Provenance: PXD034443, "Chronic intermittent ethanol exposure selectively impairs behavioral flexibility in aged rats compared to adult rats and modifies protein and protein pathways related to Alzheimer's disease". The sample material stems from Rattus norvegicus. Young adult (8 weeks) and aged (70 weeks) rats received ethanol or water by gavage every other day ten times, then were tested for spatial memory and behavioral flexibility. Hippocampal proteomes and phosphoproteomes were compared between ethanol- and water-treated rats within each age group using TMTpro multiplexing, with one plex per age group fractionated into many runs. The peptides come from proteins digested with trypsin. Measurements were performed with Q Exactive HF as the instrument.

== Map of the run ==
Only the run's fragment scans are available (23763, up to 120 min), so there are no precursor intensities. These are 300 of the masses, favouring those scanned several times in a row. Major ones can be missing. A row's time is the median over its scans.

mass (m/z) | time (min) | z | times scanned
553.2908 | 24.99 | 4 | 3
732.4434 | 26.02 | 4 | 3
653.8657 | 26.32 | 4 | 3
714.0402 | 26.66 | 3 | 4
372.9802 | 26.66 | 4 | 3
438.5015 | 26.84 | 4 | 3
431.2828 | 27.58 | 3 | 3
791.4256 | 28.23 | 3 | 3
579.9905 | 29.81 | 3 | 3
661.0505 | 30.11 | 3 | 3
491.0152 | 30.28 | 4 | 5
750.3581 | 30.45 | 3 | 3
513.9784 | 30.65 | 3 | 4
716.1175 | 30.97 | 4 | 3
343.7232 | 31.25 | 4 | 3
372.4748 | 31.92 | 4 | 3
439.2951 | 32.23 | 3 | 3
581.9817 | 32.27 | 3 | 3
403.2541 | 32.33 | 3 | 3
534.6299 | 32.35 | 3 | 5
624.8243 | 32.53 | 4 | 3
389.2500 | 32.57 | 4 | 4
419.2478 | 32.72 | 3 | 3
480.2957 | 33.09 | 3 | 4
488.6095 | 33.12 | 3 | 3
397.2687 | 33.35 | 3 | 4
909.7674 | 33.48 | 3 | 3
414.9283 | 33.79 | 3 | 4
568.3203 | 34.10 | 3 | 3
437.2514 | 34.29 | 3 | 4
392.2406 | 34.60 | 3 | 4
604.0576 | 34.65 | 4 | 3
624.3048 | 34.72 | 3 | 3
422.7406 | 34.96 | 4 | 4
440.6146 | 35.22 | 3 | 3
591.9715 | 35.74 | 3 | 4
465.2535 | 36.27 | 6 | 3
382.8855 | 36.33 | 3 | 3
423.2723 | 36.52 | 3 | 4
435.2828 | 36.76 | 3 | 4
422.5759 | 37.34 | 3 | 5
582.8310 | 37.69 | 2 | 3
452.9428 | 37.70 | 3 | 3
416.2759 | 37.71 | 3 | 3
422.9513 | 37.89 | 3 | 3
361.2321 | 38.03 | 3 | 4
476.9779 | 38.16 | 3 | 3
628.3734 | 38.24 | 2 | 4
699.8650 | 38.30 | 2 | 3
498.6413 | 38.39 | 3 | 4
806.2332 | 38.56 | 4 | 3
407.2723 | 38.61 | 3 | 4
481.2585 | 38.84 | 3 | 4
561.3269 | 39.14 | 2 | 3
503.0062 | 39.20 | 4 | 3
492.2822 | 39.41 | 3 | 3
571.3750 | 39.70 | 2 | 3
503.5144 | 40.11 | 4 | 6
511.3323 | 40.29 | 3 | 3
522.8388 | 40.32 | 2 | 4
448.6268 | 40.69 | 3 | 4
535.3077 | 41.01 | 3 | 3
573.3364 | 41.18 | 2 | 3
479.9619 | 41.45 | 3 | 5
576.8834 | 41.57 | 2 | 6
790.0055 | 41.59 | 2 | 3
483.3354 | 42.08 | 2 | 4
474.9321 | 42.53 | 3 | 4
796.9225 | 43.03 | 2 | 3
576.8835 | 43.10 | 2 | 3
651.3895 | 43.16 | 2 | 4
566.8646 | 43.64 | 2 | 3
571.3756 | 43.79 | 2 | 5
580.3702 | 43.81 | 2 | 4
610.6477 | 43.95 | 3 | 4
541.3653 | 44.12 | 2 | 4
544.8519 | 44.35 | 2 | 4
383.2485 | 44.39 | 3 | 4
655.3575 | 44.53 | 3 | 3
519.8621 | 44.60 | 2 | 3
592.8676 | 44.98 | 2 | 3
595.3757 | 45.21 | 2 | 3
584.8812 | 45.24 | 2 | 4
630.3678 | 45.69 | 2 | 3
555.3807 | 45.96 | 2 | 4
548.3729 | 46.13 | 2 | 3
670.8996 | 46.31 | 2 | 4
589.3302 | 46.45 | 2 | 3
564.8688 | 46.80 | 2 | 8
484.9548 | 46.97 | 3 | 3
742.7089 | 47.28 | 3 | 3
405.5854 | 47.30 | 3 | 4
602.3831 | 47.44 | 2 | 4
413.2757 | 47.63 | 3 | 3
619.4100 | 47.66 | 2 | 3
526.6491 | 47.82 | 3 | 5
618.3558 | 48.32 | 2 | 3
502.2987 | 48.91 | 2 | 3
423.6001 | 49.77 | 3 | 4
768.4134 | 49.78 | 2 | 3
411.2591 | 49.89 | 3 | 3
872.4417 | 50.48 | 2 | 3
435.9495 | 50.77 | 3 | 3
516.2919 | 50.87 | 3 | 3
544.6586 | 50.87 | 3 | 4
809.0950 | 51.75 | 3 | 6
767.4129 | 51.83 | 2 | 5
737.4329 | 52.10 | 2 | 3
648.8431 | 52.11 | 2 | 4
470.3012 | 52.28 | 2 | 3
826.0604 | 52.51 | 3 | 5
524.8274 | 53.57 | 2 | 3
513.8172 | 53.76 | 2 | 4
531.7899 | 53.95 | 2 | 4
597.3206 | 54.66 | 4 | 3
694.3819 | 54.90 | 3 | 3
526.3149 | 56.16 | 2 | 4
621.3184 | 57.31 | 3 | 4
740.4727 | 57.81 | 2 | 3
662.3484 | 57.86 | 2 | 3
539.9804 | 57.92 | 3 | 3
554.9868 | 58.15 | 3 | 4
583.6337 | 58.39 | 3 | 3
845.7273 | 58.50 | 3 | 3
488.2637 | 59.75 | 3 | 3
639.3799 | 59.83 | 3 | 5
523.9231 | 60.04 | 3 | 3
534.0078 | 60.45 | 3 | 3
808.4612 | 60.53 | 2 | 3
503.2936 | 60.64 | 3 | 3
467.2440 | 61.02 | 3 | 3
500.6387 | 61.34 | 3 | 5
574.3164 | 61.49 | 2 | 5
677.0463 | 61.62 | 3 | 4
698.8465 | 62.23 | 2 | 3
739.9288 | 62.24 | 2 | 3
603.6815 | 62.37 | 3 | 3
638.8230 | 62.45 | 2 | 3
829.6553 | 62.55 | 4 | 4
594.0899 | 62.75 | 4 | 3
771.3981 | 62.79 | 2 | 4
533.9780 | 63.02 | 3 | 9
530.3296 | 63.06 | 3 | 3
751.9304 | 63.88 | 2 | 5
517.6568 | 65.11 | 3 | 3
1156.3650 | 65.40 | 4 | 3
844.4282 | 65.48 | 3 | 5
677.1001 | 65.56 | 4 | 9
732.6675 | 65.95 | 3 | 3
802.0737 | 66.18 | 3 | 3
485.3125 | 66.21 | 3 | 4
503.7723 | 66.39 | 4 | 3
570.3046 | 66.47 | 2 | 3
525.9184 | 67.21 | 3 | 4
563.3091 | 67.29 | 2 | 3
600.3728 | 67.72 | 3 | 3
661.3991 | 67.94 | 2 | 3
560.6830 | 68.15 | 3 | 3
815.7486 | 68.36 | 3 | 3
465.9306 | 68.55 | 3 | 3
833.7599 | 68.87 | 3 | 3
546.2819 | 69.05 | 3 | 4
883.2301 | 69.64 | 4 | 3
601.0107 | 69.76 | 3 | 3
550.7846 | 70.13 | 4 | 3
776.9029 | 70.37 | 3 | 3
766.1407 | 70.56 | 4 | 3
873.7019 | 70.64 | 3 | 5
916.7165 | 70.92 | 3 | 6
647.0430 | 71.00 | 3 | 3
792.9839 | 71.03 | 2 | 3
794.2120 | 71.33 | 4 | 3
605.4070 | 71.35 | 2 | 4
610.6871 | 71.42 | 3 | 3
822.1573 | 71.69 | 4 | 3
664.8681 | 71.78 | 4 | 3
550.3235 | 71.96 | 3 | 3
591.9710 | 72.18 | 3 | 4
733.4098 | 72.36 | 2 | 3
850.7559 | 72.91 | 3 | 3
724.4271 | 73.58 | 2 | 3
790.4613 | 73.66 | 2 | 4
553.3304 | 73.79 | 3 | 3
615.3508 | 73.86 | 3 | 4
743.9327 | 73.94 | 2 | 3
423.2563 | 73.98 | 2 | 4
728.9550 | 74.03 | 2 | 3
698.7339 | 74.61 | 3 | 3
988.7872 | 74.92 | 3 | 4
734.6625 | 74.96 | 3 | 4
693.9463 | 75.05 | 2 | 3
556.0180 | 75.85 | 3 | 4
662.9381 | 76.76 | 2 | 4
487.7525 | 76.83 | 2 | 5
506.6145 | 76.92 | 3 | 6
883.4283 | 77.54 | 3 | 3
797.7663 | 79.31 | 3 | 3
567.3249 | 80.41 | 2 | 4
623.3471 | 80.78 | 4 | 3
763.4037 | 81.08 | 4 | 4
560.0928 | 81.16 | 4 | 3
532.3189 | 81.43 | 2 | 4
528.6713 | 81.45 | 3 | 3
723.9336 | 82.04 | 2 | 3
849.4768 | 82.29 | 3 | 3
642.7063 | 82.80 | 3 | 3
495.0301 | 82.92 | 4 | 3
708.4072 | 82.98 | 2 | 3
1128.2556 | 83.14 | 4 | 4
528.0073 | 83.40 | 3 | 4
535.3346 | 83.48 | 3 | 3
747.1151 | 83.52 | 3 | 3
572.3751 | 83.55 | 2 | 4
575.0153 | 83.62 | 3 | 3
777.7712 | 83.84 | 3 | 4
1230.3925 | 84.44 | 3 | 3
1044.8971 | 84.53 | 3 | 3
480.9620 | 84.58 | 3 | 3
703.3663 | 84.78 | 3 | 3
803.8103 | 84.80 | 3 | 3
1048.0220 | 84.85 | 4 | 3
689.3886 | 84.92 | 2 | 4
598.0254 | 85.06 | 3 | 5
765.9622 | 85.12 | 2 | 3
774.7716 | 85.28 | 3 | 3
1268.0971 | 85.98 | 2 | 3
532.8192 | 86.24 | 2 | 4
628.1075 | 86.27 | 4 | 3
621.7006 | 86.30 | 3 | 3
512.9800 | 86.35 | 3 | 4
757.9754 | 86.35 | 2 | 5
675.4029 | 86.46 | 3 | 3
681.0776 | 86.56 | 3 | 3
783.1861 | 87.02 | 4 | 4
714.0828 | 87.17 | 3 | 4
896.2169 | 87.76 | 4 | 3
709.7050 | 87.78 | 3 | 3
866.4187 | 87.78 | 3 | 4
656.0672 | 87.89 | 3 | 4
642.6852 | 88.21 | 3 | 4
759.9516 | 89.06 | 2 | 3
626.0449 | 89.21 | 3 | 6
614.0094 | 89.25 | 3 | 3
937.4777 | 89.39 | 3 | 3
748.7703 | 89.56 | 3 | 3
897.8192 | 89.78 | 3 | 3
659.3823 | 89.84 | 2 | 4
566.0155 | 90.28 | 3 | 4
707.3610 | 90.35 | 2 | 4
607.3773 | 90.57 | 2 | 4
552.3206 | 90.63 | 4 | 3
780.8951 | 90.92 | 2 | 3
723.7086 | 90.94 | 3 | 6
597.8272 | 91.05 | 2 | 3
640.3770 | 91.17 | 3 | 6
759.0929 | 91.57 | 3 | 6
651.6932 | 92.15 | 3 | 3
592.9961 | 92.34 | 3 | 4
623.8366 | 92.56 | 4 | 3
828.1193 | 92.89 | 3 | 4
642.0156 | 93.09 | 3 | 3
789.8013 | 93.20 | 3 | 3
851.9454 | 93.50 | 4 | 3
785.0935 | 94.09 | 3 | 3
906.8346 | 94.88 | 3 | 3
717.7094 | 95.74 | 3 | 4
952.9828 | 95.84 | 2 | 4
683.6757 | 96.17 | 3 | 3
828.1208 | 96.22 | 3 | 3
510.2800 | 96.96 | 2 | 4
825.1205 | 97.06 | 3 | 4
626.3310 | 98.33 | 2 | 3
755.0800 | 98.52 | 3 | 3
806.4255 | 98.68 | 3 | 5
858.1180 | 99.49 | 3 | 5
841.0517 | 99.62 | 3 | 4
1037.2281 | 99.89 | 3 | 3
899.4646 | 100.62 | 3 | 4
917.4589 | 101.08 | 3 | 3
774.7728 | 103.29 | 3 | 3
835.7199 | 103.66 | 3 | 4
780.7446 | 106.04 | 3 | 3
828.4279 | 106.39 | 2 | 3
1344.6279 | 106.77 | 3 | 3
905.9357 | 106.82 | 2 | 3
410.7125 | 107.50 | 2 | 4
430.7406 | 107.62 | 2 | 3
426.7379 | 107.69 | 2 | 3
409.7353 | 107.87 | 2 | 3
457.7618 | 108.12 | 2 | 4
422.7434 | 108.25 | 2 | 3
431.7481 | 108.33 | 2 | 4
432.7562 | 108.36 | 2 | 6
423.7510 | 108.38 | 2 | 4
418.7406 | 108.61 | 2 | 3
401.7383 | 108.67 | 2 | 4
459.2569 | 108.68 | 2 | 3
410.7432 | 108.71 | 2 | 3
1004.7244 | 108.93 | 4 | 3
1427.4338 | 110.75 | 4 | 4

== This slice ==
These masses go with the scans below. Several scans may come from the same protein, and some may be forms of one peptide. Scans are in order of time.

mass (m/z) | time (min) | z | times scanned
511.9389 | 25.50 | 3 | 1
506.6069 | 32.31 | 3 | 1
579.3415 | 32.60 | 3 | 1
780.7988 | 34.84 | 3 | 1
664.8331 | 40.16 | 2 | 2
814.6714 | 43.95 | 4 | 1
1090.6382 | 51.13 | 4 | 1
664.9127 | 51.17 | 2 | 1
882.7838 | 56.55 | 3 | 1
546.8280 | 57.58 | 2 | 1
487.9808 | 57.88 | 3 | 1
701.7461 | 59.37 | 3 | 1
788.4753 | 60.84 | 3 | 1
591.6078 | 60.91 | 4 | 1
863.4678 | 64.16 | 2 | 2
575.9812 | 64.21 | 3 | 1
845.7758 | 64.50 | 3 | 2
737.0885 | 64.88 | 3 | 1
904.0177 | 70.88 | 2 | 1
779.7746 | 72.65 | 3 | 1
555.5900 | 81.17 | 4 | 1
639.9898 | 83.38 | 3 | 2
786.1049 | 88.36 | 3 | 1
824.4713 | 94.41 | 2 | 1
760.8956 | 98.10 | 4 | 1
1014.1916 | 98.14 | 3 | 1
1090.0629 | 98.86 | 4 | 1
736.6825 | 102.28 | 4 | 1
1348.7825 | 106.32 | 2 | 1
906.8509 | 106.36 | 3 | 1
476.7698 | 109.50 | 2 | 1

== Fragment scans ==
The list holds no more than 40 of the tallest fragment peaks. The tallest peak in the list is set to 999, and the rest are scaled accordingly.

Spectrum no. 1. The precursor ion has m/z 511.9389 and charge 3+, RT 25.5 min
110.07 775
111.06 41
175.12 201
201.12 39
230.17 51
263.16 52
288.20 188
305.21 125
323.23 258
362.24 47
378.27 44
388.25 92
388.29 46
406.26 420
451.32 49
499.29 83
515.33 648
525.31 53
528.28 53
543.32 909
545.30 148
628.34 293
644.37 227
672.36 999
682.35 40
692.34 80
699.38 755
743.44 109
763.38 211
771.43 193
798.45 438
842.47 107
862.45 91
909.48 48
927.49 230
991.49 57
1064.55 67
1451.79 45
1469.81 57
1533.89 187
Call: [TMTpro]-THEVAM[Oxidation]QELR [99%]
From: Myosin heavy chain 14 (Myh14, A0A8I6A9A3)
Labelled peaks: 175.12 y1, 288.20 y2, 545.30 y4, 692.34 y5, 763.38 y6, 862.45 y7, 991.49 y8, 406.26 b1, 543.32 b2, 672.36 b3, 771.43 b4, 842.47 b5, 528.28 y4-17, 628.34 y5-64, 699.38 y6-64, 798.45 y7-64, 927.49 y8-64, 1064.55 y9-64, 525.31 b2-18, 263.16 b2-18^2+, 378.27 a1, 515.33 a2, 644.37 a3, 743.44 a4, 110.07 Imm-H, 305.21 cleaved tag

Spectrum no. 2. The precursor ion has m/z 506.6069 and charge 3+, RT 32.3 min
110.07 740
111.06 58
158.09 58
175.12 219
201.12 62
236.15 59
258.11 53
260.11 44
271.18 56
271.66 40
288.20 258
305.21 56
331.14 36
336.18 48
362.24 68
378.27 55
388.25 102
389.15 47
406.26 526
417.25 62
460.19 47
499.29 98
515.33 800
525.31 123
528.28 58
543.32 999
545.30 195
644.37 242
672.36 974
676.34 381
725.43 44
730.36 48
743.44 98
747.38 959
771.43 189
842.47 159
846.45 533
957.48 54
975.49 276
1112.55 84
Against scan 1, this peptide measures about 16.00 Da lighter. Shared peaks include that scan's b1, b2, b3, b4, b5, y1, y2 and y4. Moved by the same mass: scan 1's y5 to 676.34, y6 to 747.38, y7 to 846.45, y8 to 975.49.
Call: [TMTpro]-THEVAMQELR [99%]
From: Myosin heavy chain 14 (Myh14, A0A8I6A9A3)
Labelled peaks: 175.12 y1, 288.20 y2, 417.25 y3, 545.30 y4, 676.34 y5, 747.38 y6, 846.45 y7, 975.49 y8, 1112.55 y9, 406.26 b1, 543.32 b2, 672.36 b3, 771.43 b4, 842.47 b5, 158.09 y1-17, 271.18 y2-17, 528.28 y4-17, 730.36 y6-17, 957.48 y8-18, 525.31 b2-18, 378.27 a1, 515.33 a2, 644.37 a3, 743.44 a4, 258.11 int. QE, 260.11 int. MQ, 331.14 int. AMQ, 389.15 int. MQE, 460.19 int. AMQE, 110.07 Imm-H, 305.21 cleaved tag

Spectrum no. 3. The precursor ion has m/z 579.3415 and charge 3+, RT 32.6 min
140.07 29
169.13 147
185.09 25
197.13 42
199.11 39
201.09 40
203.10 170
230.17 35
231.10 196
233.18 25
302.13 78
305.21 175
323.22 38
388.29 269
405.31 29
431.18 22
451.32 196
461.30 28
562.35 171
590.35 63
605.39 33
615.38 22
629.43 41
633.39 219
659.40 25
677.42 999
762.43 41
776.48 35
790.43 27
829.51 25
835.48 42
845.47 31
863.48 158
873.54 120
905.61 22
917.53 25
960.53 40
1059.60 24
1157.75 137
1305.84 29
Call: TEAEK[TMTpro]PVPEK[TMTpro] [99%]
From: Protein piccolo (Pclo, Q9JKS6)
Labelled peaks: 451.32 y1, 677.42 y3, 776.48 y4, 873.54 y5, 1305.84 y6, 231.10 b2, 302.13 b3, 431.18 b4, 863.48 b5, 960.53 b6, 1059.60 b7, 562.35 y2-18, 659.40 y3-18, 845.47 b5-18, 203.10 a2, 835.48 a5, 169.13 int. PV-28, 197.13 int. PV, 201.09 int. EA, 615.38 int. AEK[TMTpro]-18, 629.43 int. K[TMTpro]PV, 633.39 int. AEK[TMTpro], 762.43 int. EAEK[TMTpro], 305.21 cleaved tag

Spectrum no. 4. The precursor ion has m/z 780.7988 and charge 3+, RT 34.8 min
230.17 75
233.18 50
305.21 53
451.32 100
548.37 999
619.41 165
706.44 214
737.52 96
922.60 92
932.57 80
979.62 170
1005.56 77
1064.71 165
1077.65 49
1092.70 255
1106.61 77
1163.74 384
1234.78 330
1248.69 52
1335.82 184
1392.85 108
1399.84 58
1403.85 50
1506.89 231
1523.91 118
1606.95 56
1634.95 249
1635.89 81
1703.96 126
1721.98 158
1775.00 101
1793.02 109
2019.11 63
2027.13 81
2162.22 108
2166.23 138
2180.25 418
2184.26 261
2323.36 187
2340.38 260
Call: [TMTpro]-K[TMTpro]GQGIAATGNQSAPK[TMTpro] [99%]
From: peptidylprolyl isomerase (Fkbp15, A0A8I6A7U0)
Labelled peaks: 451.32 y1, 548.37 y2, 619.41 y3, 706.44 y4, 1005.56 y7, 1106.61 y8, 1248.69 y10, 737.52 b1, 922.60 b3, 979.62 b4, 1092.70 b5, 1163.74 b6, 1234.78 b7, 1335.82 b8, 1392.85 b9, 1506.89 b10, 1634.95 b11, 1721.98 b12, 1793.02 b13, 1703.96 b12-18, 1775.00 b13-18, 1064.71 a5, 1606.95 a11, 2340.38 p, 305.21 cleaved tag

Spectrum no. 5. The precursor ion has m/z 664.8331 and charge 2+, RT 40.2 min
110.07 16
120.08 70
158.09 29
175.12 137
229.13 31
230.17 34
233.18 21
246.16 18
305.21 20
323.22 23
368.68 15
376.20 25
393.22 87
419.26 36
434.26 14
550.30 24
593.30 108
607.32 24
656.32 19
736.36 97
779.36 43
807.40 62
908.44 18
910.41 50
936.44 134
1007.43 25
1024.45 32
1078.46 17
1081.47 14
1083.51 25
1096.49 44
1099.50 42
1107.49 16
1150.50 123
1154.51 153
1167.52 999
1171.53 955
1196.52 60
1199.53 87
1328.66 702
Call: [TMTpro]-NMGEAEFAR [99%]
From: Actinin, alpha 1 (Actn1, Q6T487)
Labelled peaks: 175.12 y1, 246.16 y2, 393.22 y3, 593.30 y5, 779.36 y7, 910.41 y8, 419.26 b1, 550.30 b2, 607.32 b3, 736.36 b4, 807.40 b5, 936.44 b6, 1083.51 b7, 158.09 y1-17, 229.13 y2-17, 376.20 y3-17, 908.44 a6, 656.32 p-17^2+, 1328.66 p, 120.08 Imm-F, 305.21 cleaved tag

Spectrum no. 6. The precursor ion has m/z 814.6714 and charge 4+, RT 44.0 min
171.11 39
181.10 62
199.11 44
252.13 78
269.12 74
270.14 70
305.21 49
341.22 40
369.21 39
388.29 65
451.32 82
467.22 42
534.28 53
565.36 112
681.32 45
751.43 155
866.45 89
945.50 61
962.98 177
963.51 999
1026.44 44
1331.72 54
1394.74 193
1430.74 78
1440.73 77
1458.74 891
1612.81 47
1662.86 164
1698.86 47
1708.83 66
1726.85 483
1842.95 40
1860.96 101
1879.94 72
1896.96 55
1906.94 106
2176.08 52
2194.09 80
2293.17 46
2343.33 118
Call: [TMTpro]-GGDM[Oxidation]SEEK[TMTpro]PGNPTPTAVPDGENK[TMTpro] [99%]
From: Thioredoxin-related transmembrane protein 2 (Tmx2, Q5XIK2)
Labelled peaks: 451.32 y1, 565.36 y2, 751.43 y4, 866.45 y5, 963.51 y6, 1331.72 y10, 534.28 b3, 681.32 b4, 1026.44 b7, 1458.74 b8, 1612.81 b10, 1726.85 b11, 962.98 b13^2+, 2194.09 b16, 2293.17 b17, 945.50 y6-18, 1394.74 b8-64, 1440.73 b8-18, 1662.86 b11-64, 1708.83 b11-18, 1860.96 b13-64, 1906.94 b13-18, 2176.08 b16-18, 1430.74 a8, 1698.86 a11, 171.11 int. AV, 181.10 int. PT-18, 199.11 int. PT, 252.13 int. PTA-18, 269.12 int. PGN, 270.14 int. PTA, 369.21 int. PTAV, 467.22 int. PGNPT, 305.21 cleaved tag

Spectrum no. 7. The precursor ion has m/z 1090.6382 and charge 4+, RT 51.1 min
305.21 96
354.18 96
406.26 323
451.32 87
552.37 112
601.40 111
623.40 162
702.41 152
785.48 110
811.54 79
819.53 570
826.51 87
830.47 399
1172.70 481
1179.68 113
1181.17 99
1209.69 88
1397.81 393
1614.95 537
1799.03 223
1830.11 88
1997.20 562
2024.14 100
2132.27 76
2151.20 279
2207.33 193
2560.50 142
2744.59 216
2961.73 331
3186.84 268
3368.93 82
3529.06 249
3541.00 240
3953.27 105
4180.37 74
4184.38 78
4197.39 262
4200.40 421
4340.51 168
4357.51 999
Call: [TMTpro]-TPAQQPGPTK[TMTpro]PSPQQPIPAK[TMTpro]PQPQQPVATK[TMTpro] [90%]
From: Protein piccolo (Pclo, Q9JKS6)
Labelled peaks: 451.32 y1, 552.37 y2, 623.40 y3, 819.53 y5, 1172.70 y8, 1397.81 y10, 1830.11 y11, 406.26 b1, 702.41 b4, 830.47 b5, 1614.95 b10, 1799.03 b12, 2024.14 b14, 3541.00 b25, 354.18 int. QQP, 601.40 int. PAK[TMTpro], 785.48 int. PGPTK[TMTpro], 811.54 int. PIPAK[TMTpro], 826.51 int. PAK[TMTpro]PQ, 305.21 cleaved tag

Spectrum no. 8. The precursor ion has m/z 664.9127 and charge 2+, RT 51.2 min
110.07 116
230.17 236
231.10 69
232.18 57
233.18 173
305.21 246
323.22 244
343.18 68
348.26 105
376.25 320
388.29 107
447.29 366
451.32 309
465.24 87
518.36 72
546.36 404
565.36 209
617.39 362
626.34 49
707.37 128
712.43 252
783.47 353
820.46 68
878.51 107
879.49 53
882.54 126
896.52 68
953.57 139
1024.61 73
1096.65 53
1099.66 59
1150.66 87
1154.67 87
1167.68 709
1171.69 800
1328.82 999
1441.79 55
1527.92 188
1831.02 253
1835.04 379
Call: [TMTpro]-AAVAFNK[TMTpro] [99%]
From: peptidylprolyl isomerase (Fkbp15, A0A8I6A7U0)
Labelled peaks: 451.32 y1, 565.36 y2, 712.43 y3, 783.47 y4, 882.54 y5, 953.57 y6, 376.25 b1, 447.29 b2, 546.36 b3, 617.39 b4, 878.51 b6, 348.26 a1, 518.36 a3, 1328.82 p, 305.21 cleaved tag

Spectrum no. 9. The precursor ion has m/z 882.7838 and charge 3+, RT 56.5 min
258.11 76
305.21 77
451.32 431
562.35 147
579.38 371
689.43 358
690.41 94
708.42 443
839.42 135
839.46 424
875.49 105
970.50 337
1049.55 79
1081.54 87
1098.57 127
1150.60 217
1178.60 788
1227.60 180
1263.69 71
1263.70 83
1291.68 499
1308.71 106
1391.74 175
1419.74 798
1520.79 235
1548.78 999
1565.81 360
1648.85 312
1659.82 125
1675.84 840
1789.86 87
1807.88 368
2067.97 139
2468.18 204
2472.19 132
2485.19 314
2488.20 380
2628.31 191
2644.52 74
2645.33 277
Call: [TMTpro]-RLDGESSELQEQMMEQK[TMTpro] [99%]
From: Myosin heavy chain 14 (Myh14, A0A8I6A9A3)
Labelled peaks: 451.32 y1, 579.38 y2, 708.42 y3, 839.46 y4, 970.50 y5, 1098.57 y6, 1227.60 y7, 689.43 b3, 875.49 b5, 1049.55 b7, 1178.60 b8, 1291.68 b9, 1419.74 b10, 1548.78 b11, 1807.88 b13, 2067.97 b15, 562.35 y2-17, 690.41 y3-18, 1081.54 y6-17, 1659.82 b12-17, 1789.86 b13-18, 1150.60 a8, 1263.69 a9, 1391.74 a10, 1520.79 a11, 258.11 int. QE, 305.21 cleaved tag

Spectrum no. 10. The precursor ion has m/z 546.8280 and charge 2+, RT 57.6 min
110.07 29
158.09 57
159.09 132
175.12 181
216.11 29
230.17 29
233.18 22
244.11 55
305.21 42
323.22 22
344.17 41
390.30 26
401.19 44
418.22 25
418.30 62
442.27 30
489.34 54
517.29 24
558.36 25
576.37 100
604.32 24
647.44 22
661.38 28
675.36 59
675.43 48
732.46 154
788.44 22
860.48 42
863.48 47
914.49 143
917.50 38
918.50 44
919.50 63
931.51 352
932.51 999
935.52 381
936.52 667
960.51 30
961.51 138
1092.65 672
Call: [TMTpro]-LASVGWR [99%]
From: COMM domain containing 4 (Commd4, A0A8I5ZSV2)
Labelled peaks: 175.12 y1, 418.22 y3, 517.29 y4, 604.32 y5, 675.36 y6, 418.30 b1, 489.34 b2, 576.37 b3, 675.43 b4, 732.46 b5, 158.09 y1-17, 344.17 y2-17, 401.19 y3-17, 558.36 b3-18, 390.30 a1, 647.44 a4, 1092.65 p, 159.09 Imm-W, 305.21 cleaved tag

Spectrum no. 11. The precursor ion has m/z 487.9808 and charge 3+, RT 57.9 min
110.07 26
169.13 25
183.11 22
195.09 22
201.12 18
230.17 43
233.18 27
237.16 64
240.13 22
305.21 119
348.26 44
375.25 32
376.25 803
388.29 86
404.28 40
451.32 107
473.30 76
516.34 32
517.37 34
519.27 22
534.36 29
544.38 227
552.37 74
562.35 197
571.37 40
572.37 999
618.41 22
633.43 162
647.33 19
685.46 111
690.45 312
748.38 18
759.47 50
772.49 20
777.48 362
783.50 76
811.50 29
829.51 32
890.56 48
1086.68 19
Call: [TMTpro]-APVISGVT[Dehydrated]K[TMTpro] [85%]
From: Tubulin polymerization-promoting protein (Tppp, D3ZQL7)
Labelled peaks: 451.32 y1, 534.36 y2, 633.43 y3, 690.45 y4, 777.48 y5, 890.56 y6, 1086.68 y8, 376.25 b1, 473.30 b2, 572.37 b3, 685.46 b4, 772.49 b5, 829.51 b6, 516.34 y2-18, 759.47 y5-18, 811.50 b6-18, 348.26 a1, 544.38 a3, 183.11 int. VT[Dehydrated], 201.12 int. IS, 240.13 int. GVT[Dehydrated], 305.21 cleaved tag

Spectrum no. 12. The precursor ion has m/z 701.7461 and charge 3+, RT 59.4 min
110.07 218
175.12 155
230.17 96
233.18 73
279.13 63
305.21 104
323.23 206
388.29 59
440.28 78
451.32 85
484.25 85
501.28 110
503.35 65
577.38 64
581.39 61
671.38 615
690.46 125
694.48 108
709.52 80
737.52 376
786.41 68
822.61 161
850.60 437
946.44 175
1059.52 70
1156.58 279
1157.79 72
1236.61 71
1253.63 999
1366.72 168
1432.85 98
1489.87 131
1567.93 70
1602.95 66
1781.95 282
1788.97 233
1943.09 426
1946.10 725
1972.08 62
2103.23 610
Call: [TMTpro]-K[TMTpro]LPPIC[Carbamidomethyl]N[Deamidated]GLPTQR [99%]
From: Thioredoxin-related transmembrane protein 2 (Tmx2, Q5XIK2)
Labelled peaks: 175.12 y1, 501.28 y4, 671.38 y6, 786.41 y7, 946.44 y8, 1059.52 y9, 1156.58 y10, 1253.63 y11, 1366.72 y12, 737.52 b1, 850.60 b2, 1157.79 b5, 1432.85 b7, 1489.87 b8, 1602.95 b9, 484.25 y4-17, 1236.61 y11-17, 709.52 a1, 822.61 a2, 2103.23 p, 305.21 cleaved tag

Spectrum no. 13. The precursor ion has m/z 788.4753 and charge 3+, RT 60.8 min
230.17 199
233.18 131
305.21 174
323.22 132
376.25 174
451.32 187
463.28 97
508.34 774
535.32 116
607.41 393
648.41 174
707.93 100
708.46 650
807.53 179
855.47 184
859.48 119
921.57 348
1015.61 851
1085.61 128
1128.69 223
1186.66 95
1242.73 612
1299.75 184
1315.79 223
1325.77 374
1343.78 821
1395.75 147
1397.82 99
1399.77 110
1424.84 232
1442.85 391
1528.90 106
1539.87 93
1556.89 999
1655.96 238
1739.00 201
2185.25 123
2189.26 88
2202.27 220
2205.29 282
Call: [TMTpro]-K[TMTpro]YDINTVNVTVGK[TMTpro] [99%]
From: Alpha-aminoadipic semialdehyde synthase, mitochondrial (Aass, A2VCW9)
Labelled peaks: 451.32 y1, 508.34 y2, 607.41 y3, 708.46 y4, 807.53 y5, 921.57 y6, 1015.61 b3, 1128.69 b4, 1242.73 b5, 1343.78 b6, 1442.85 b7, 1556.89 b8, 1655.96 b9, 1325.77 b6-18, 1424.84 b7-18, 1539.87 b8-17, 1739.00 b10-18, 1315.79 a6, 1528.90 a8, 305.21 cleaved tag

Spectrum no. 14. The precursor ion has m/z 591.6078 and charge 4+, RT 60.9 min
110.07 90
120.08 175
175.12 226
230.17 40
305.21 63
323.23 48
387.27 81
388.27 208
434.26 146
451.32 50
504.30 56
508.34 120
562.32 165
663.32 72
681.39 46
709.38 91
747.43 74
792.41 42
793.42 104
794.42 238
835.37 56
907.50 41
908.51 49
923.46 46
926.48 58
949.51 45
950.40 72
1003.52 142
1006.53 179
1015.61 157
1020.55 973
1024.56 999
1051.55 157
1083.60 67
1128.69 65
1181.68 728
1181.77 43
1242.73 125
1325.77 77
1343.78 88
The same neutral mass as scan 13, in a different charge state and at about the same time. The peaks in common include scan 13's b3, b4, b5, b6, y1 and y2.
Call: [TMTpro]-K[TMTpro]YDINTVNVTVGK[TMTpro] [90%]
From: Alpha-aminoadipic semialdehyde synthase, mitochondrial (Aass, A2VCW9)
Labelled peaks: 451.32 y1, 508.34 y2, 1015.61 b3, 1128.69 b4, 1242.73 b5, 1343.78 b6, 1325.77 b6-18, 305.21 cleaved tag

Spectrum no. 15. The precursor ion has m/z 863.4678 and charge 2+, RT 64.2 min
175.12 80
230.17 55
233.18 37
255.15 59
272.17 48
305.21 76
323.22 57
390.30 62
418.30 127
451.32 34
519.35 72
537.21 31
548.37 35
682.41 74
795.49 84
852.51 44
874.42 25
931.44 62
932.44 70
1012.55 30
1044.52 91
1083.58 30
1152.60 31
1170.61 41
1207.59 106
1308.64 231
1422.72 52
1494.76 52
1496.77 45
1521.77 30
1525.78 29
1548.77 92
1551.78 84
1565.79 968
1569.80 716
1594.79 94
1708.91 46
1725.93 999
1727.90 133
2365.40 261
Call: [TMTpro]-LTYLGC[Carbamidomethyl]ASVNAPR [99%]
From: RAB GTPase activating protein 1 (Rabgap1, D3ZX42)
Labelled peaks: 175.12 y1, 272.17 y2, 874.42 y8, 931.44 y9, 1044.52 y10, 1207.59 y11, 1308.64 y12, 418.30 b1, 519.35 b2, 682.41 b3, 795.49 b4, 852.51 b5, 1012.55 b6, 1083.58 b7, 1170.61 b8, 255.15 y2-17, 1152.60 b8-18, 390.30 a1, 1725.93 p, 305.21 cleaved tag, 932.44 y9 isotope

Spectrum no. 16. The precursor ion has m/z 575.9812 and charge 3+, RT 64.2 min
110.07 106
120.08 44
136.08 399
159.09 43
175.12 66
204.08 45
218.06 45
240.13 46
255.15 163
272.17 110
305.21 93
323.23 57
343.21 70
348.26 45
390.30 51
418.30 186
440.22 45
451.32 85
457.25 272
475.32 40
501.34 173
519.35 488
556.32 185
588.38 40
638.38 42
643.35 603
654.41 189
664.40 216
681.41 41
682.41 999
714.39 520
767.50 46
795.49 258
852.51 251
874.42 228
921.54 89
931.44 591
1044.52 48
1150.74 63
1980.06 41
The same neutral mass as scan 15, in a different charge state and at about the same time. Shared peaks include that scan's b3, b4, b5, y1, y2, y8, y9 and y10.
Call: [TMTpro]-LTYLGC[Carbamidomethyl]ASVNAPR [99%]
From: RAB GTPase activating protein 1 (Rabgap1, D3ZX42)
Labelled peaks: 175.12 y1, 272.17 y2, 343.21 y3, 457.25 y4, 556.32 y5, 643.35 y6, 714.39 y7, 874.42 y8, 931.44 y9, 1044.52 y10, 418.30 b1, 519.35 b2, 682.41 b3, 795.49 b4, 852.51 b5, 255.15 y2-17, 440.22 y4-17, 501.34 b2-18, 664.40 b3-18, 390.30 a1, 654.41 a3, 767.50 a4, 218.06 int. GC[Carbamidomethyl], 136.08 Imm-Y, 305.21 cleaved tag

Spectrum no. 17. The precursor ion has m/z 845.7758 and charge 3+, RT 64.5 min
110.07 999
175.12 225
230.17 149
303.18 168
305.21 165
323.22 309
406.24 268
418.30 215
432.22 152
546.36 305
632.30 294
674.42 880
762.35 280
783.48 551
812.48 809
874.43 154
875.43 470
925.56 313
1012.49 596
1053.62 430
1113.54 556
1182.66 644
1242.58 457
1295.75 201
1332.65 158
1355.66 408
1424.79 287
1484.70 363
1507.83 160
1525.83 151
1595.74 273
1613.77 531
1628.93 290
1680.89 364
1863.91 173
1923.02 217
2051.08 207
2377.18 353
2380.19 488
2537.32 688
Call: [TMTpro]-LQQHIQELETHLEAEEGAR [99%]
From: Myosin heavy chain 14 (Myh14, A0A8I6A9A3)
Labelled peaks: 175.12 y1, 303.18 y3, 432.22 y4, 632.30 y6, 874.43 y8, 418.30 b1, 546.36 b2, 674.42 b3, 406.24 b4^2+, 110.07 Imm-H, 305.21 cleaved tag

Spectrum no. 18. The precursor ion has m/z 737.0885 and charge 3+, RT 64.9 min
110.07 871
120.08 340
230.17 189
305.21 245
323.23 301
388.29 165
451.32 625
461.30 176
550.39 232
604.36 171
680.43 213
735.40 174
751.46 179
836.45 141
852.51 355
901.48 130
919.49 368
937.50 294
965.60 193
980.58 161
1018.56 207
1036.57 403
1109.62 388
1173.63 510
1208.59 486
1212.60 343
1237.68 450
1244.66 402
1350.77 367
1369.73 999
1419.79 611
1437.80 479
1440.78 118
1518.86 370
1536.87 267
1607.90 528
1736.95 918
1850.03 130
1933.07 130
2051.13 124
Call: [TMTpro]-EGLMTTVHAITATQK[TMTpro] [99%]
From: Glyceraldehyde-3-phosphate dehydrogenase (Gapdh, P04797)
Labelled peaks: 451.32 y1, 680.43 y3, 751.46 y4, 852.51 y5, 965.60 y6, 604.36 b3, 735.40 b4, 836.45 b5, 937.50 b6, 1036.57 b7, 1173.63 b8, 1244.66 b9, 919.49 b6-18, 1018.56 b7-18, 1440.78 b11-18, 110.07 Imm-H, 305.21 cleaved tag

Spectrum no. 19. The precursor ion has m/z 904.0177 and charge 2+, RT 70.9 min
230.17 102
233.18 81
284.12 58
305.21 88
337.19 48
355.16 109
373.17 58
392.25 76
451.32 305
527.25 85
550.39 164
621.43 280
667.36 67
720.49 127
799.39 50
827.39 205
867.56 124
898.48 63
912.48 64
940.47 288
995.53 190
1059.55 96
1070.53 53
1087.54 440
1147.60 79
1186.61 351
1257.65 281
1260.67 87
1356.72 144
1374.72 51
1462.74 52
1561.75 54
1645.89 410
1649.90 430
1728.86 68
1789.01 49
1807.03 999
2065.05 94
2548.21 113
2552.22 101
Call: [TMTpro]-SSSTC[Carbamidomethyl]LFVAVK[TMTpro] [99%]
From: Serine/threonine-protein kinase MRCK beta (Cdc42bpb, Q7TT49)
Labelled peaks: 451.32 y1, 550.39 y2, 621.43 y3, 720.49 y4, 867.56 y5, 392.25 b1, 667.36 b4, 827.39 b5, 940.47 b6, 1087.54 b7, 1186.61 b8, 1257.65 b9, 1356.72 b10, 799.39 a5, 912.48 a6, 1059.55 a7, 1807.03 p, 305.21 cleaved tag

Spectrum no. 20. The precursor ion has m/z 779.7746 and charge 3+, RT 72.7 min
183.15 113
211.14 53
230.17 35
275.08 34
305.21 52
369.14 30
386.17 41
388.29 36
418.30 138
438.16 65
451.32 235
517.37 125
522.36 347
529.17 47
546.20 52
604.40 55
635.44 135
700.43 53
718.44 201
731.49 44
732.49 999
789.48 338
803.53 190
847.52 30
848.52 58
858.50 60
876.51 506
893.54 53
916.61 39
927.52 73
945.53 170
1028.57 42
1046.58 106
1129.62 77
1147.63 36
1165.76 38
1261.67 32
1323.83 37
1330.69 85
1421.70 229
Call: [TMTpro]-IVSNASS[Dehydrated]TTNC[Carbamidomethyl]LAPLAK[TMTpro] [75%]; else [TMTpro]-IVSNAS[Dehydrated]STTNC[Carbamidomethyl]LAPLAK[TMTpro] [10%]
The fragments leave the site open.
From: a variant or close relative of Glyceraldehyde-3-phosphate dehydrogenase (Gapdh, P04797)
Labelled peaks for the first candidate: 451.32 y1, 522.36 y2, 635.44 y3, 732.49 y4, 803.53 y5, 916.61 y6, 418.30 b1, 517.37 b2, 604.40 b3, 718.44 b4, 789.48 b5, 876.51 b6, 945.53 b7, 1046.58 b8, 1147.63 b9, 1261.67 b10, 1421.70 b11, 700.43 b4-18, 858.50 b6-18, 927.52 b7-18, 1028.57 b8-18, 1129.62 b9-18, 848.52 a6, 183.15 int. PL-28, 211.14 int. PL, 275.08 int. NC[Carbamidomethyl], 386.17 int. S[Dehydrated]TTN, 305.21 cleaved tag

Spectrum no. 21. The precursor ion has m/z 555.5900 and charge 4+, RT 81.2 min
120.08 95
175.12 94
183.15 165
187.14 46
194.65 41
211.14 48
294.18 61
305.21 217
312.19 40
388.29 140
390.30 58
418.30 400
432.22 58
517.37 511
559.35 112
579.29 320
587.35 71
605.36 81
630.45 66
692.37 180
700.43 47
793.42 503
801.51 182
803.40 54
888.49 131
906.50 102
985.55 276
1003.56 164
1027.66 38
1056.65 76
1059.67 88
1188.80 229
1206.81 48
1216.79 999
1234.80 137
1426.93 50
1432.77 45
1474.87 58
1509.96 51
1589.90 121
Call: [TMTpro]-LVIN[Ammonia-loss]GK[TMTpro]PITIFQER [75%]
From: Glyceraldehyde-3-phosphate dehydrogenase (Gapdh, P04797), if the peptide is right
Labelled peaks: 175.12 y1, 432.22 y3, 579.29 y4, 692.37 y5, 793.42 y6, 906.50 y7, 1003.56 y8, 1589.90 y11, 418.30 b1, 517.37 b2, 630.45 b3, 1216.79 b6, 1426.93 b8, 888.49 y7-18, 985.55 y8-18, 1474.87 y10-18, 1509.96 b9-18, 390.30 a1, 1188.80 a6, 183.15 int. PI-28, 211.14 int. PI, 294.18 int. PIT-18, 312.19 int. PIT, 587.35 int. N[Ammonia-loss]GK[TMTpro], 700.43 int. IN[Ammonia-loss]GK[TMTpro], 120.08 Imm-F, 305.21 cleaved tag

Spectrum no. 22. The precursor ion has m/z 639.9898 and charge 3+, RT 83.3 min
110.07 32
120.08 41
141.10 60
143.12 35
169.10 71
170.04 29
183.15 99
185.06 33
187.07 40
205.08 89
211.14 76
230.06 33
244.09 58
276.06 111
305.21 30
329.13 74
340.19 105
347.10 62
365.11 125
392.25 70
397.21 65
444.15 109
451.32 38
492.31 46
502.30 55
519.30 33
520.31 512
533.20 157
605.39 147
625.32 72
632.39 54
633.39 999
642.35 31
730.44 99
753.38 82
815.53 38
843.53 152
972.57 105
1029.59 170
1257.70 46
Call: [TMTpro]-SQLPLEGLDQPAC[Carbamidomethyl]DA [99%]
From: Serine/threonine-protein kinase MRCK beta (Cdc42bpb, Q7TT49)
Labelled peaks: 205.08 y2, 365.11 y3, 533.20 y5, 392.25 b1, 520.31 b2, 633.39 b3, 730.44 b4, 843.53 b5, 972.57 b6, 1029.59 b7, 1257.70 b9, 187.07 y2-18, 347.10 y3-18, 502.30 b2-18, 492.31 a2, 605.39 a3, 815.53 a5, 141.10 int. PA-28, 169.10 int. PA, 183.15 int. LP-28, 211.14 int. LP, 244.09 int. DQ, 276.06 int. C[Carbamidomethyl]D, 329.13 int. PAC[Carbamidomethyl], 340.19 int. PLE, 397.21 int. PLEG, 444.15 int. PAC[Carbamidomethyl]D, 625.32 int. PLEGLD, 305.21 cleaved tag

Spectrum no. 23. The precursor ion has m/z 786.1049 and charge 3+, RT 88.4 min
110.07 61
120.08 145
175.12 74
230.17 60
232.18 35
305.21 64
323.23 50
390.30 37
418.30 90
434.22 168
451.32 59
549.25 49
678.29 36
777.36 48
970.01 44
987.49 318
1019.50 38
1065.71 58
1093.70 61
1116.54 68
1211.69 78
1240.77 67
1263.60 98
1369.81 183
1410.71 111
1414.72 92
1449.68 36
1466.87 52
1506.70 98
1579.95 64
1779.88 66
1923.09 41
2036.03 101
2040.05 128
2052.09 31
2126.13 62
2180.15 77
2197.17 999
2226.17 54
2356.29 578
Call: [TMTpro]-IK[TMTpro]GWFEPLVEDMQR [99%]
From: Apolipoprotein E (Apoe, P02650)
Labelled peaks: 175.12 y1, 434.22 y3, 549.25 y4, 678.29 y5, 777.36 y6, 987.49 y8, 1116.54 y9, 1263.60 y10, 1449.68 y11, 1506.70 y12, 970.01 y13^2+, 418.30 b1, 1093.70 b4, 1240.77 b5, 1369.81 b6, 1466.87 b7, 1579.95 b8, 1923.09 b11, 390.30 a1, 1065.71 a4, 2356.29 p, 120.08 Imm-F, 305.21 cleaved tag

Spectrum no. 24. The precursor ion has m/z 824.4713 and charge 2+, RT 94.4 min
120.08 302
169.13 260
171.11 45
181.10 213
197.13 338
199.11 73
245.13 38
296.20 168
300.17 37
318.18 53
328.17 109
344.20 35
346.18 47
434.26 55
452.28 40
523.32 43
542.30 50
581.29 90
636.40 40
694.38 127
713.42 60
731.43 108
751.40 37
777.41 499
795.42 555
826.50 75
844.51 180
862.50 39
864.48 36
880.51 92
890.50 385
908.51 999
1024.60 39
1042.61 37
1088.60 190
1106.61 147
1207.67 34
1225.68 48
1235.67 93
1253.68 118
Call: unassigned

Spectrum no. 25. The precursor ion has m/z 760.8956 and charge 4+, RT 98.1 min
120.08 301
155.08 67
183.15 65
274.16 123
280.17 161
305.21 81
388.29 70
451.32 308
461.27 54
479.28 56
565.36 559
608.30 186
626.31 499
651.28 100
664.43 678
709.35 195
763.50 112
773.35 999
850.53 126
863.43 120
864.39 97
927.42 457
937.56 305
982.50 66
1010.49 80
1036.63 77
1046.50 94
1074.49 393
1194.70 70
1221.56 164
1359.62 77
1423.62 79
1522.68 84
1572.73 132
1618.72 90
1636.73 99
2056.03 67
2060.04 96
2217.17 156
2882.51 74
Call: [TMTpro]-SSM[Oxidation]M[Oxidation]PGFFSDVNPLSAVSSVVNK[TMTpro] [99%]
From: Protein piccolo (Pclo, Q9JKS6)
Labelled peaks: 451.32 y1, 565.36 y2, 664.43 y3, 763.50 y4, 850.53 y5, 937.56 y6, 1036.63 y7, 1194.70 y9, 479.28 b2, 626.31 b3, 773.35 b4, 927.42 b6, 1074.49 b7, 1221.56 b8, 1423.62 b10, 1522.68 b11, 1636.73 b12, 461.27 b2-18, 608.30 b3-18, 709.35 b4-64, 863.43 b6-64, 1010.49 b7-64, 1359.62 b10-64, 1572.73 b12-64, 1618.72 b12-18, 1046.50 a7, 155.08 int. PG, 651.28 int. PGFFSD, 120.08 Imm-F, 305.21 cleaved tag

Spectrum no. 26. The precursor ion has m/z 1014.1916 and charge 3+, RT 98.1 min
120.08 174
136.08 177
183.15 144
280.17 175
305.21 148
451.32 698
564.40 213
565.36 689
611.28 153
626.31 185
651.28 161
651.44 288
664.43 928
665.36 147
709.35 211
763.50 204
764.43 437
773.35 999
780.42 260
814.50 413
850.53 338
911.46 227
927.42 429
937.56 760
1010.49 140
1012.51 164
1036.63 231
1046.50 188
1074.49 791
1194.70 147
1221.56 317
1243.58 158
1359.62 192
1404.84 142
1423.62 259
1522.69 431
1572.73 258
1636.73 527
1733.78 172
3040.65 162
Same neutral mass as scan 25, in a different charge state and at about the same time. Shared peaks include scan 25's y1, y2, y3, y4, y5, y6, y7 and y9.
Call: [TMTpro]-SSM[Oxidation]M[Oxidation]PGFFSDVNPLSAVSSVVNK[TMTpro] [99%]
From: Protein piccolo (Pclo, Q9JKS6)
Labelled peaks: 451.32 y1, 565.36 y2, 664.43 y3, 763.50 y4, 850.53 y5, 937.56 y6, 1036.63 y7, 1194.70 y9, 1404.84 y11, 626.31 b3, 773.35 b4, 927.42 b6, 1074.49 b7, 1221.56 b8, 1423.62 b10, 1522.69 b11, 1636.73 b12, 1733.78 b13, 709.35 b4-64, 1010.49 b7-64, 1359.62 b10-64, 1572.73 b12-64, 1046.50 a7, 651.28 int. PGFFSD, 120.08 Imm-F, 305.21 cleaved tag

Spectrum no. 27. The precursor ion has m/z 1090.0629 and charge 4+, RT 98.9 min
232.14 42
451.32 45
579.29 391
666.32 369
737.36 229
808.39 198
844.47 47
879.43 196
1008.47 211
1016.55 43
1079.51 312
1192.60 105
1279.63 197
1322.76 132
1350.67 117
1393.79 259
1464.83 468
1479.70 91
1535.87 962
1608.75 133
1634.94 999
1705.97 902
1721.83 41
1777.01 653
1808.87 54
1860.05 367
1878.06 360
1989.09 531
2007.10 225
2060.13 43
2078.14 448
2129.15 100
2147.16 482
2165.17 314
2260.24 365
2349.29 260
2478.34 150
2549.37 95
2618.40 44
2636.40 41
Call: [TMTpro]-EK[TMTpro]AEAGGAAAAVAATEASLAEASLEEASLAEAAASPSYGR [98%]
From: Poly(A) binding protein, cytoplasmic 1-like 2A (Pabpc1l2b, A0A8I5ZSJ2)
Labelled peaks: 232.14 y2, 579.29 y5, 666.32 y6, 737.36 y7, 808.39 y8, 879.43 y9, 1008.47 y10, 1079.51 y11, 1192.60 y12, 1279.63 y13, 1350.67 y14, 1479.70 y15, 1608.75 y16, 1721.83 y17, 1808.87 y18, 1322.76 b8, 1393.79 b9, 1464.83 b10, 1535.87 b11, 1634.94 b12, 1705.97 b13, 1777.01 b14, 1878.06 b15, 2007.10 b16, 2078.14 b17, 2165.17 b18, 2349.29 b20, 2478.34 b21, 2549.37 b22, 2636.40 b23, 1860.05 b15-18, 1989.09 b16-18, 2060.13 b17-18, 2147.16 b18-18, 2260.24 b19-18, 2618.40 b23-18

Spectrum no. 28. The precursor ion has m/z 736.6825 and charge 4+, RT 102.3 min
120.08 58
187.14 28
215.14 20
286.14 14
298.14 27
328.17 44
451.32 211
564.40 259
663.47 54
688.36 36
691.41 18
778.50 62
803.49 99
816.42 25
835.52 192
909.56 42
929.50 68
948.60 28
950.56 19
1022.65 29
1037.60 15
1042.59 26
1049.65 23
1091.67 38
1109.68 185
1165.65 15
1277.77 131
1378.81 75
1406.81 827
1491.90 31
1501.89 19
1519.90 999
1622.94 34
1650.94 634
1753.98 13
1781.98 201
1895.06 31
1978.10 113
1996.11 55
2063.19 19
Call: [TMTpro]-K[TMTpro]GDLSPAELMMLTIGDVIK[TMTpro] [99%]
From: Elongator complex protein 3 (Elp3, D4ACM1)
Labelled peaks: 451.32 y1, 564.40 y2, 663.47 y3, 778.50 y4, 835.52 y5, 948.60 y6, 1049.65 y7, 909.56 b3, 1022.65 b4, 1109.68 b5, 1277.77 b7, 1406.81 b8, 1519.90 b9, 1650.94 b10, 1781.98 b11, 1895.06 b12, 1996.11 b13, 1091.67 b5-18, 1501.89 b9-18, 1978.10 b13-18, 1378.81 a8, 1491.90 a9, 1622.94 a10, 1753.98 a11, 187.14 int. LT-28, 215.14 int. LT, 286.14 int. GDL, 298.14 int. PAE

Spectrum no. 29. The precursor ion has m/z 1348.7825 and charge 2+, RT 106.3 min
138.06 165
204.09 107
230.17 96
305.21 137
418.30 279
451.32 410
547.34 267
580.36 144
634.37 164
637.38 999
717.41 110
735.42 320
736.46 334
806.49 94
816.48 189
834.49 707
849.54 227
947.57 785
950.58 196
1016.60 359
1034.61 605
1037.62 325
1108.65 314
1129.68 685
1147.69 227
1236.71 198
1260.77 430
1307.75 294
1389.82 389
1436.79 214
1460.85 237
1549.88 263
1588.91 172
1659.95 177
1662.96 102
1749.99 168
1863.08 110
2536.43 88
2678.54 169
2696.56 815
Call: [TMTpro]-LESTVLSILEAQASTLVGEK[TMTpro] [99%]
From: Protein piccolo (Pclo, Q9JKS6)
Labelled peaks: 451.32 y1, 580.36 y2, 637.38 y3, 736.46 y4, 849.54 y5, 950.58 y6, 1037.62 y7, 1108.65 y8, 1236.71 y9, 1307.75 y10, 1436.79 y11, 1549.88 y12, 1662.96 y13, 1749.99 y14, 1863.08 y15, 418.30 b1, 547.34 b2, 634.37 b3, 735.42 b4, 834.49 b5, 947.57 b6, 1034.61 b7, 1147.69 b8, 1260.77 b9, 1389.82 b10, 1460.85 b11, 1588.91 b12, 1659.95 b13, 717.41 b4-18, 816.48 b5-18, 1016.60 b7-18, 1129.68 b8-18, 806.49 a5, 2696.56 p, 305.21 cleaved tag

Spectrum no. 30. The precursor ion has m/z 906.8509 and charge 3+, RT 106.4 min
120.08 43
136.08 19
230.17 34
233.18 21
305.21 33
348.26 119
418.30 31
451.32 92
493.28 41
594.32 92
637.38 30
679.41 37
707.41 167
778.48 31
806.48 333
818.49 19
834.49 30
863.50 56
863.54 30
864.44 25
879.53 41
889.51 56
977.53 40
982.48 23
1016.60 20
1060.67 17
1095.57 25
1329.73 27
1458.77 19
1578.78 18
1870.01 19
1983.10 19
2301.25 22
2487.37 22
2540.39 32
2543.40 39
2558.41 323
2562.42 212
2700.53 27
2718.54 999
Call: [TMTpro]-LESTVLSILEAQASTLVGEK[TMTpro] with a sodium ion in place of a proton (+21.982 Da) (unlocalised) [40%]
From: Protein piccolo (Pclo, Q9JKS6), if the peptide is right
Labelled peaks: 451.32 y1, 637.38 y3, 1458.77 y11, 2301.25 y19, 418.30 b1, 834.49 b5, 1870.01 b15, 1983.10 b16, 1016.60 b7-18, 2718.54 p, 305.21 cleaved tag

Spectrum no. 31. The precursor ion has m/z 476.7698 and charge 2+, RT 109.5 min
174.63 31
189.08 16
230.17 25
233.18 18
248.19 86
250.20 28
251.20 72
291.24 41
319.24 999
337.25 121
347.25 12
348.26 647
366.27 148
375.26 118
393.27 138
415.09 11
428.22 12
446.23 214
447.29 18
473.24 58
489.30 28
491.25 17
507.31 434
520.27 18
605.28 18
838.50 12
Call: no confident match

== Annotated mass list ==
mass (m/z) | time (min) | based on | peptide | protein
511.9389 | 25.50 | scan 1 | [TMTpro]-THEVAM[Oxidation]QELR | Myh14
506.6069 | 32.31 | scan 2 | [TMTpro]-THEVAMQELR | Myh14
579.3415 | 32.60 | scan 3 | TEAEK[TMTpro]PVPEK[TMTpro] | Pclo
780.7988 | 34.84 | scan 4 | [TMTpro]-K[TMTpro]GQGIAATGNQSAPK[TMTpro] | Fkbp15
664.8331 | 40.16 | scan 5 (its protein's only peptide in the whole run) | [TMTpro]-NMGEAEFAR | Actn1 (rests on one peptide)
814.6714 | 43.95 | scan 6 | [TMTpro]-GGDM[Oxidation]SEEK[TMTpro]PGNPTPTAVPDGENK[TMTpro] | Tmx2
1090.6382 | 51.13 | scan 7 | [TMTpro]-TPAQQPGPTK[TMTpro]PSPQQPIPAK[TMTpro]PQPQQPVATK[TMTpro] | Pclo
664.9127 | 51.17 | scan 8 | [TMTpro]-AAVAFNK[TMTpro] | Fkbp15
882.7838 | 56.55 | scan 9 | [TMTpro]-RLDGESSELQEQMMEQK[TMTpro] | Myh14
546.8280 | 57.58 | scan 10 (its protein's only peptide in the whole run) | [TMTpro]-LASVGWR | Commd4 (rests on one peptide)
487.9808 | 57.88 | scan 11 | [TMTpro]-APVISGVT[Dehydrated]K[TMTpro] | Tppp
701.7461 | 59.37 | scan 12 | [TMTpro]-K[TMTpro]LPPIC[Carbamidomethyl]N[Deamidated]GLPTQR | Tmx2
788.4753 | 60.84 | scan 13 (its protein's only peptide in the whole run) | [TMTpro]-K[TMTpro]YDINTVNVTVGK[TMTpro] | Aass (rests on one peptide)
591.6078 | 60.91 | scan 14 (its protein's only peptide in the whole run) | [TMTpro]-K[TMTpro]YDINTVNVTVGK[TMTpro] | Aass (rests on one peptide)
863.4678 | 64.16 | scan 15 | [TMTpro]-LTYLGC[Carbamidomethyl]ASVNAPR | Rabgap1
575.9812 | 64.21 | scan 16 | [TMTpro]-LTYLGC[Carbamidomethyl]ASVNAPR | Rabgap1
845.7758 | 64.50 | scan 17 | [TMTpro]-LQQHIQELETHLEAEEGAR | Myh14
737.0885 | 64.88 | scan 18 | [TMTpro]-EGLMTTVHAITATQK[TMTpro] | Gapdh
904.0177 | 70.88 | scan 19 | [TMTpro]-SSSTC[Carbamidomethyl]LFVAVK[TMTpro] | Cdc42bpb
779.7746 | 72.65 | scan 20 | [TMTpro]-IVSNASS[Dehydrated]TTNC[Carbamidomethyl]LAPLAK[TMTpro] (site uncertain) | a variant or close relative of Gapdh
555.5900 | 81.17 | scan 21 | [TMTpro]-LVIN[Ammonia-loss]GK[TMTpro]PITIFQER (uncertain) | Gapdh, if the peptide is right
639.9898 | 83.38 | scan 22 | [TMTpro]-SQLPLEGLDQPAC[Carbamidomethyl]DA | Cdc42bpb
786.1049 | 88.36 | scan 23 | [TMTpro]-IK[TMTpro]GWFEPLVEDMQR | Apoe
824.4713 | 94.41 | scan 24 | unknown | -
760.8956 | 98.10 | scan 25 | [TMTpro]-SSM[Oxidation]M[Oxidation]PGFFSDVNPLSAVSSVVNK[TMTpro] | Pclo
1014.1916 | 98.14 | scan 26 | [TMTpro]-SSM[Oxidation]M[Oxidation]PGFFSDVNPLSAVSSVVNK[TMTpro] | Pclo
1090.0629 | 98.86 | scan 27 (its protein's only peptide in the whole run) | [TMTpro]-EK[TMTpro]AEAGGAAAAVAATEASLAEASLEEASLAEAAASPSYGR | Pabpc1l2b (rests on one peptide)
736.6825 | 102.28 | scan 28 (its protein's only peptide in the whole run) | [TMTpro]-K[TMTpro]GDLSPAELMMLTIGDVIK[TMTpro] | Elp3 (rests on one peptide)
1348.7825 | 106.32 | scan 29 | [TMTpro]-LESTVLSILEAQASTLVGEK[TMTpro] | Pclo
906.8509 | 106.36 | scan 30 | [TMTpro]-LESTVLSILEAQASTLVGEK[TMTpro], carrying a sodium ion in place of a proton (+21.982 Da) at an undetermined site (only a guess) | Pclo, if the peptide is right
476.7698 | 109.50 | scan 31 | unknown | -

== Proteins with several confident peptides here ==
- Scans 1, 2, 9 and 17: 3 peptides of Myosin heavy chain 14 (Myh14, A0A8I6A9A3). These scans cover residues 1010-1028, 1121-1137 and 1251-1260 of its 2041 residues.
- Scans 3, 7, 25, 26 and 29: 4 peptides of Protein piccolo (Pclo, Q9JKS6). These scans cover residues 146-168, 385-414, 1116-1125 and 1360-1379 of its 5085 residues. Scan 30 may belong here too.
- Scans 4 and 8: 2 peptides of peptidylprolyl isomerase (Fkbp15, A0A8I6A7U0). These scans cover residues 49-63 and 159-165 of its 1215 residues.
- Scans 6 and 12: 2 peptides of Thioredoxin-related transmembrane protein 2 (Tmx2, Q5XIK2). These scans cover residues 41-53 and 270-292 of its 295 residues.
- Scans 18 and 20: 2 peptides of Glyceraldehyde-3-phosphate dehydrogenase (Gapdh, P04797) or of its close relatives. Scan 21 may belong here too.
- Scans 19 and 22: 2 peptides of Serine/threonine-protein kinase MRCK beta (Cdc42bpb, Q7TT49). These scans cover residues 1341-1351 and 1699-1713 of its 1713 residues.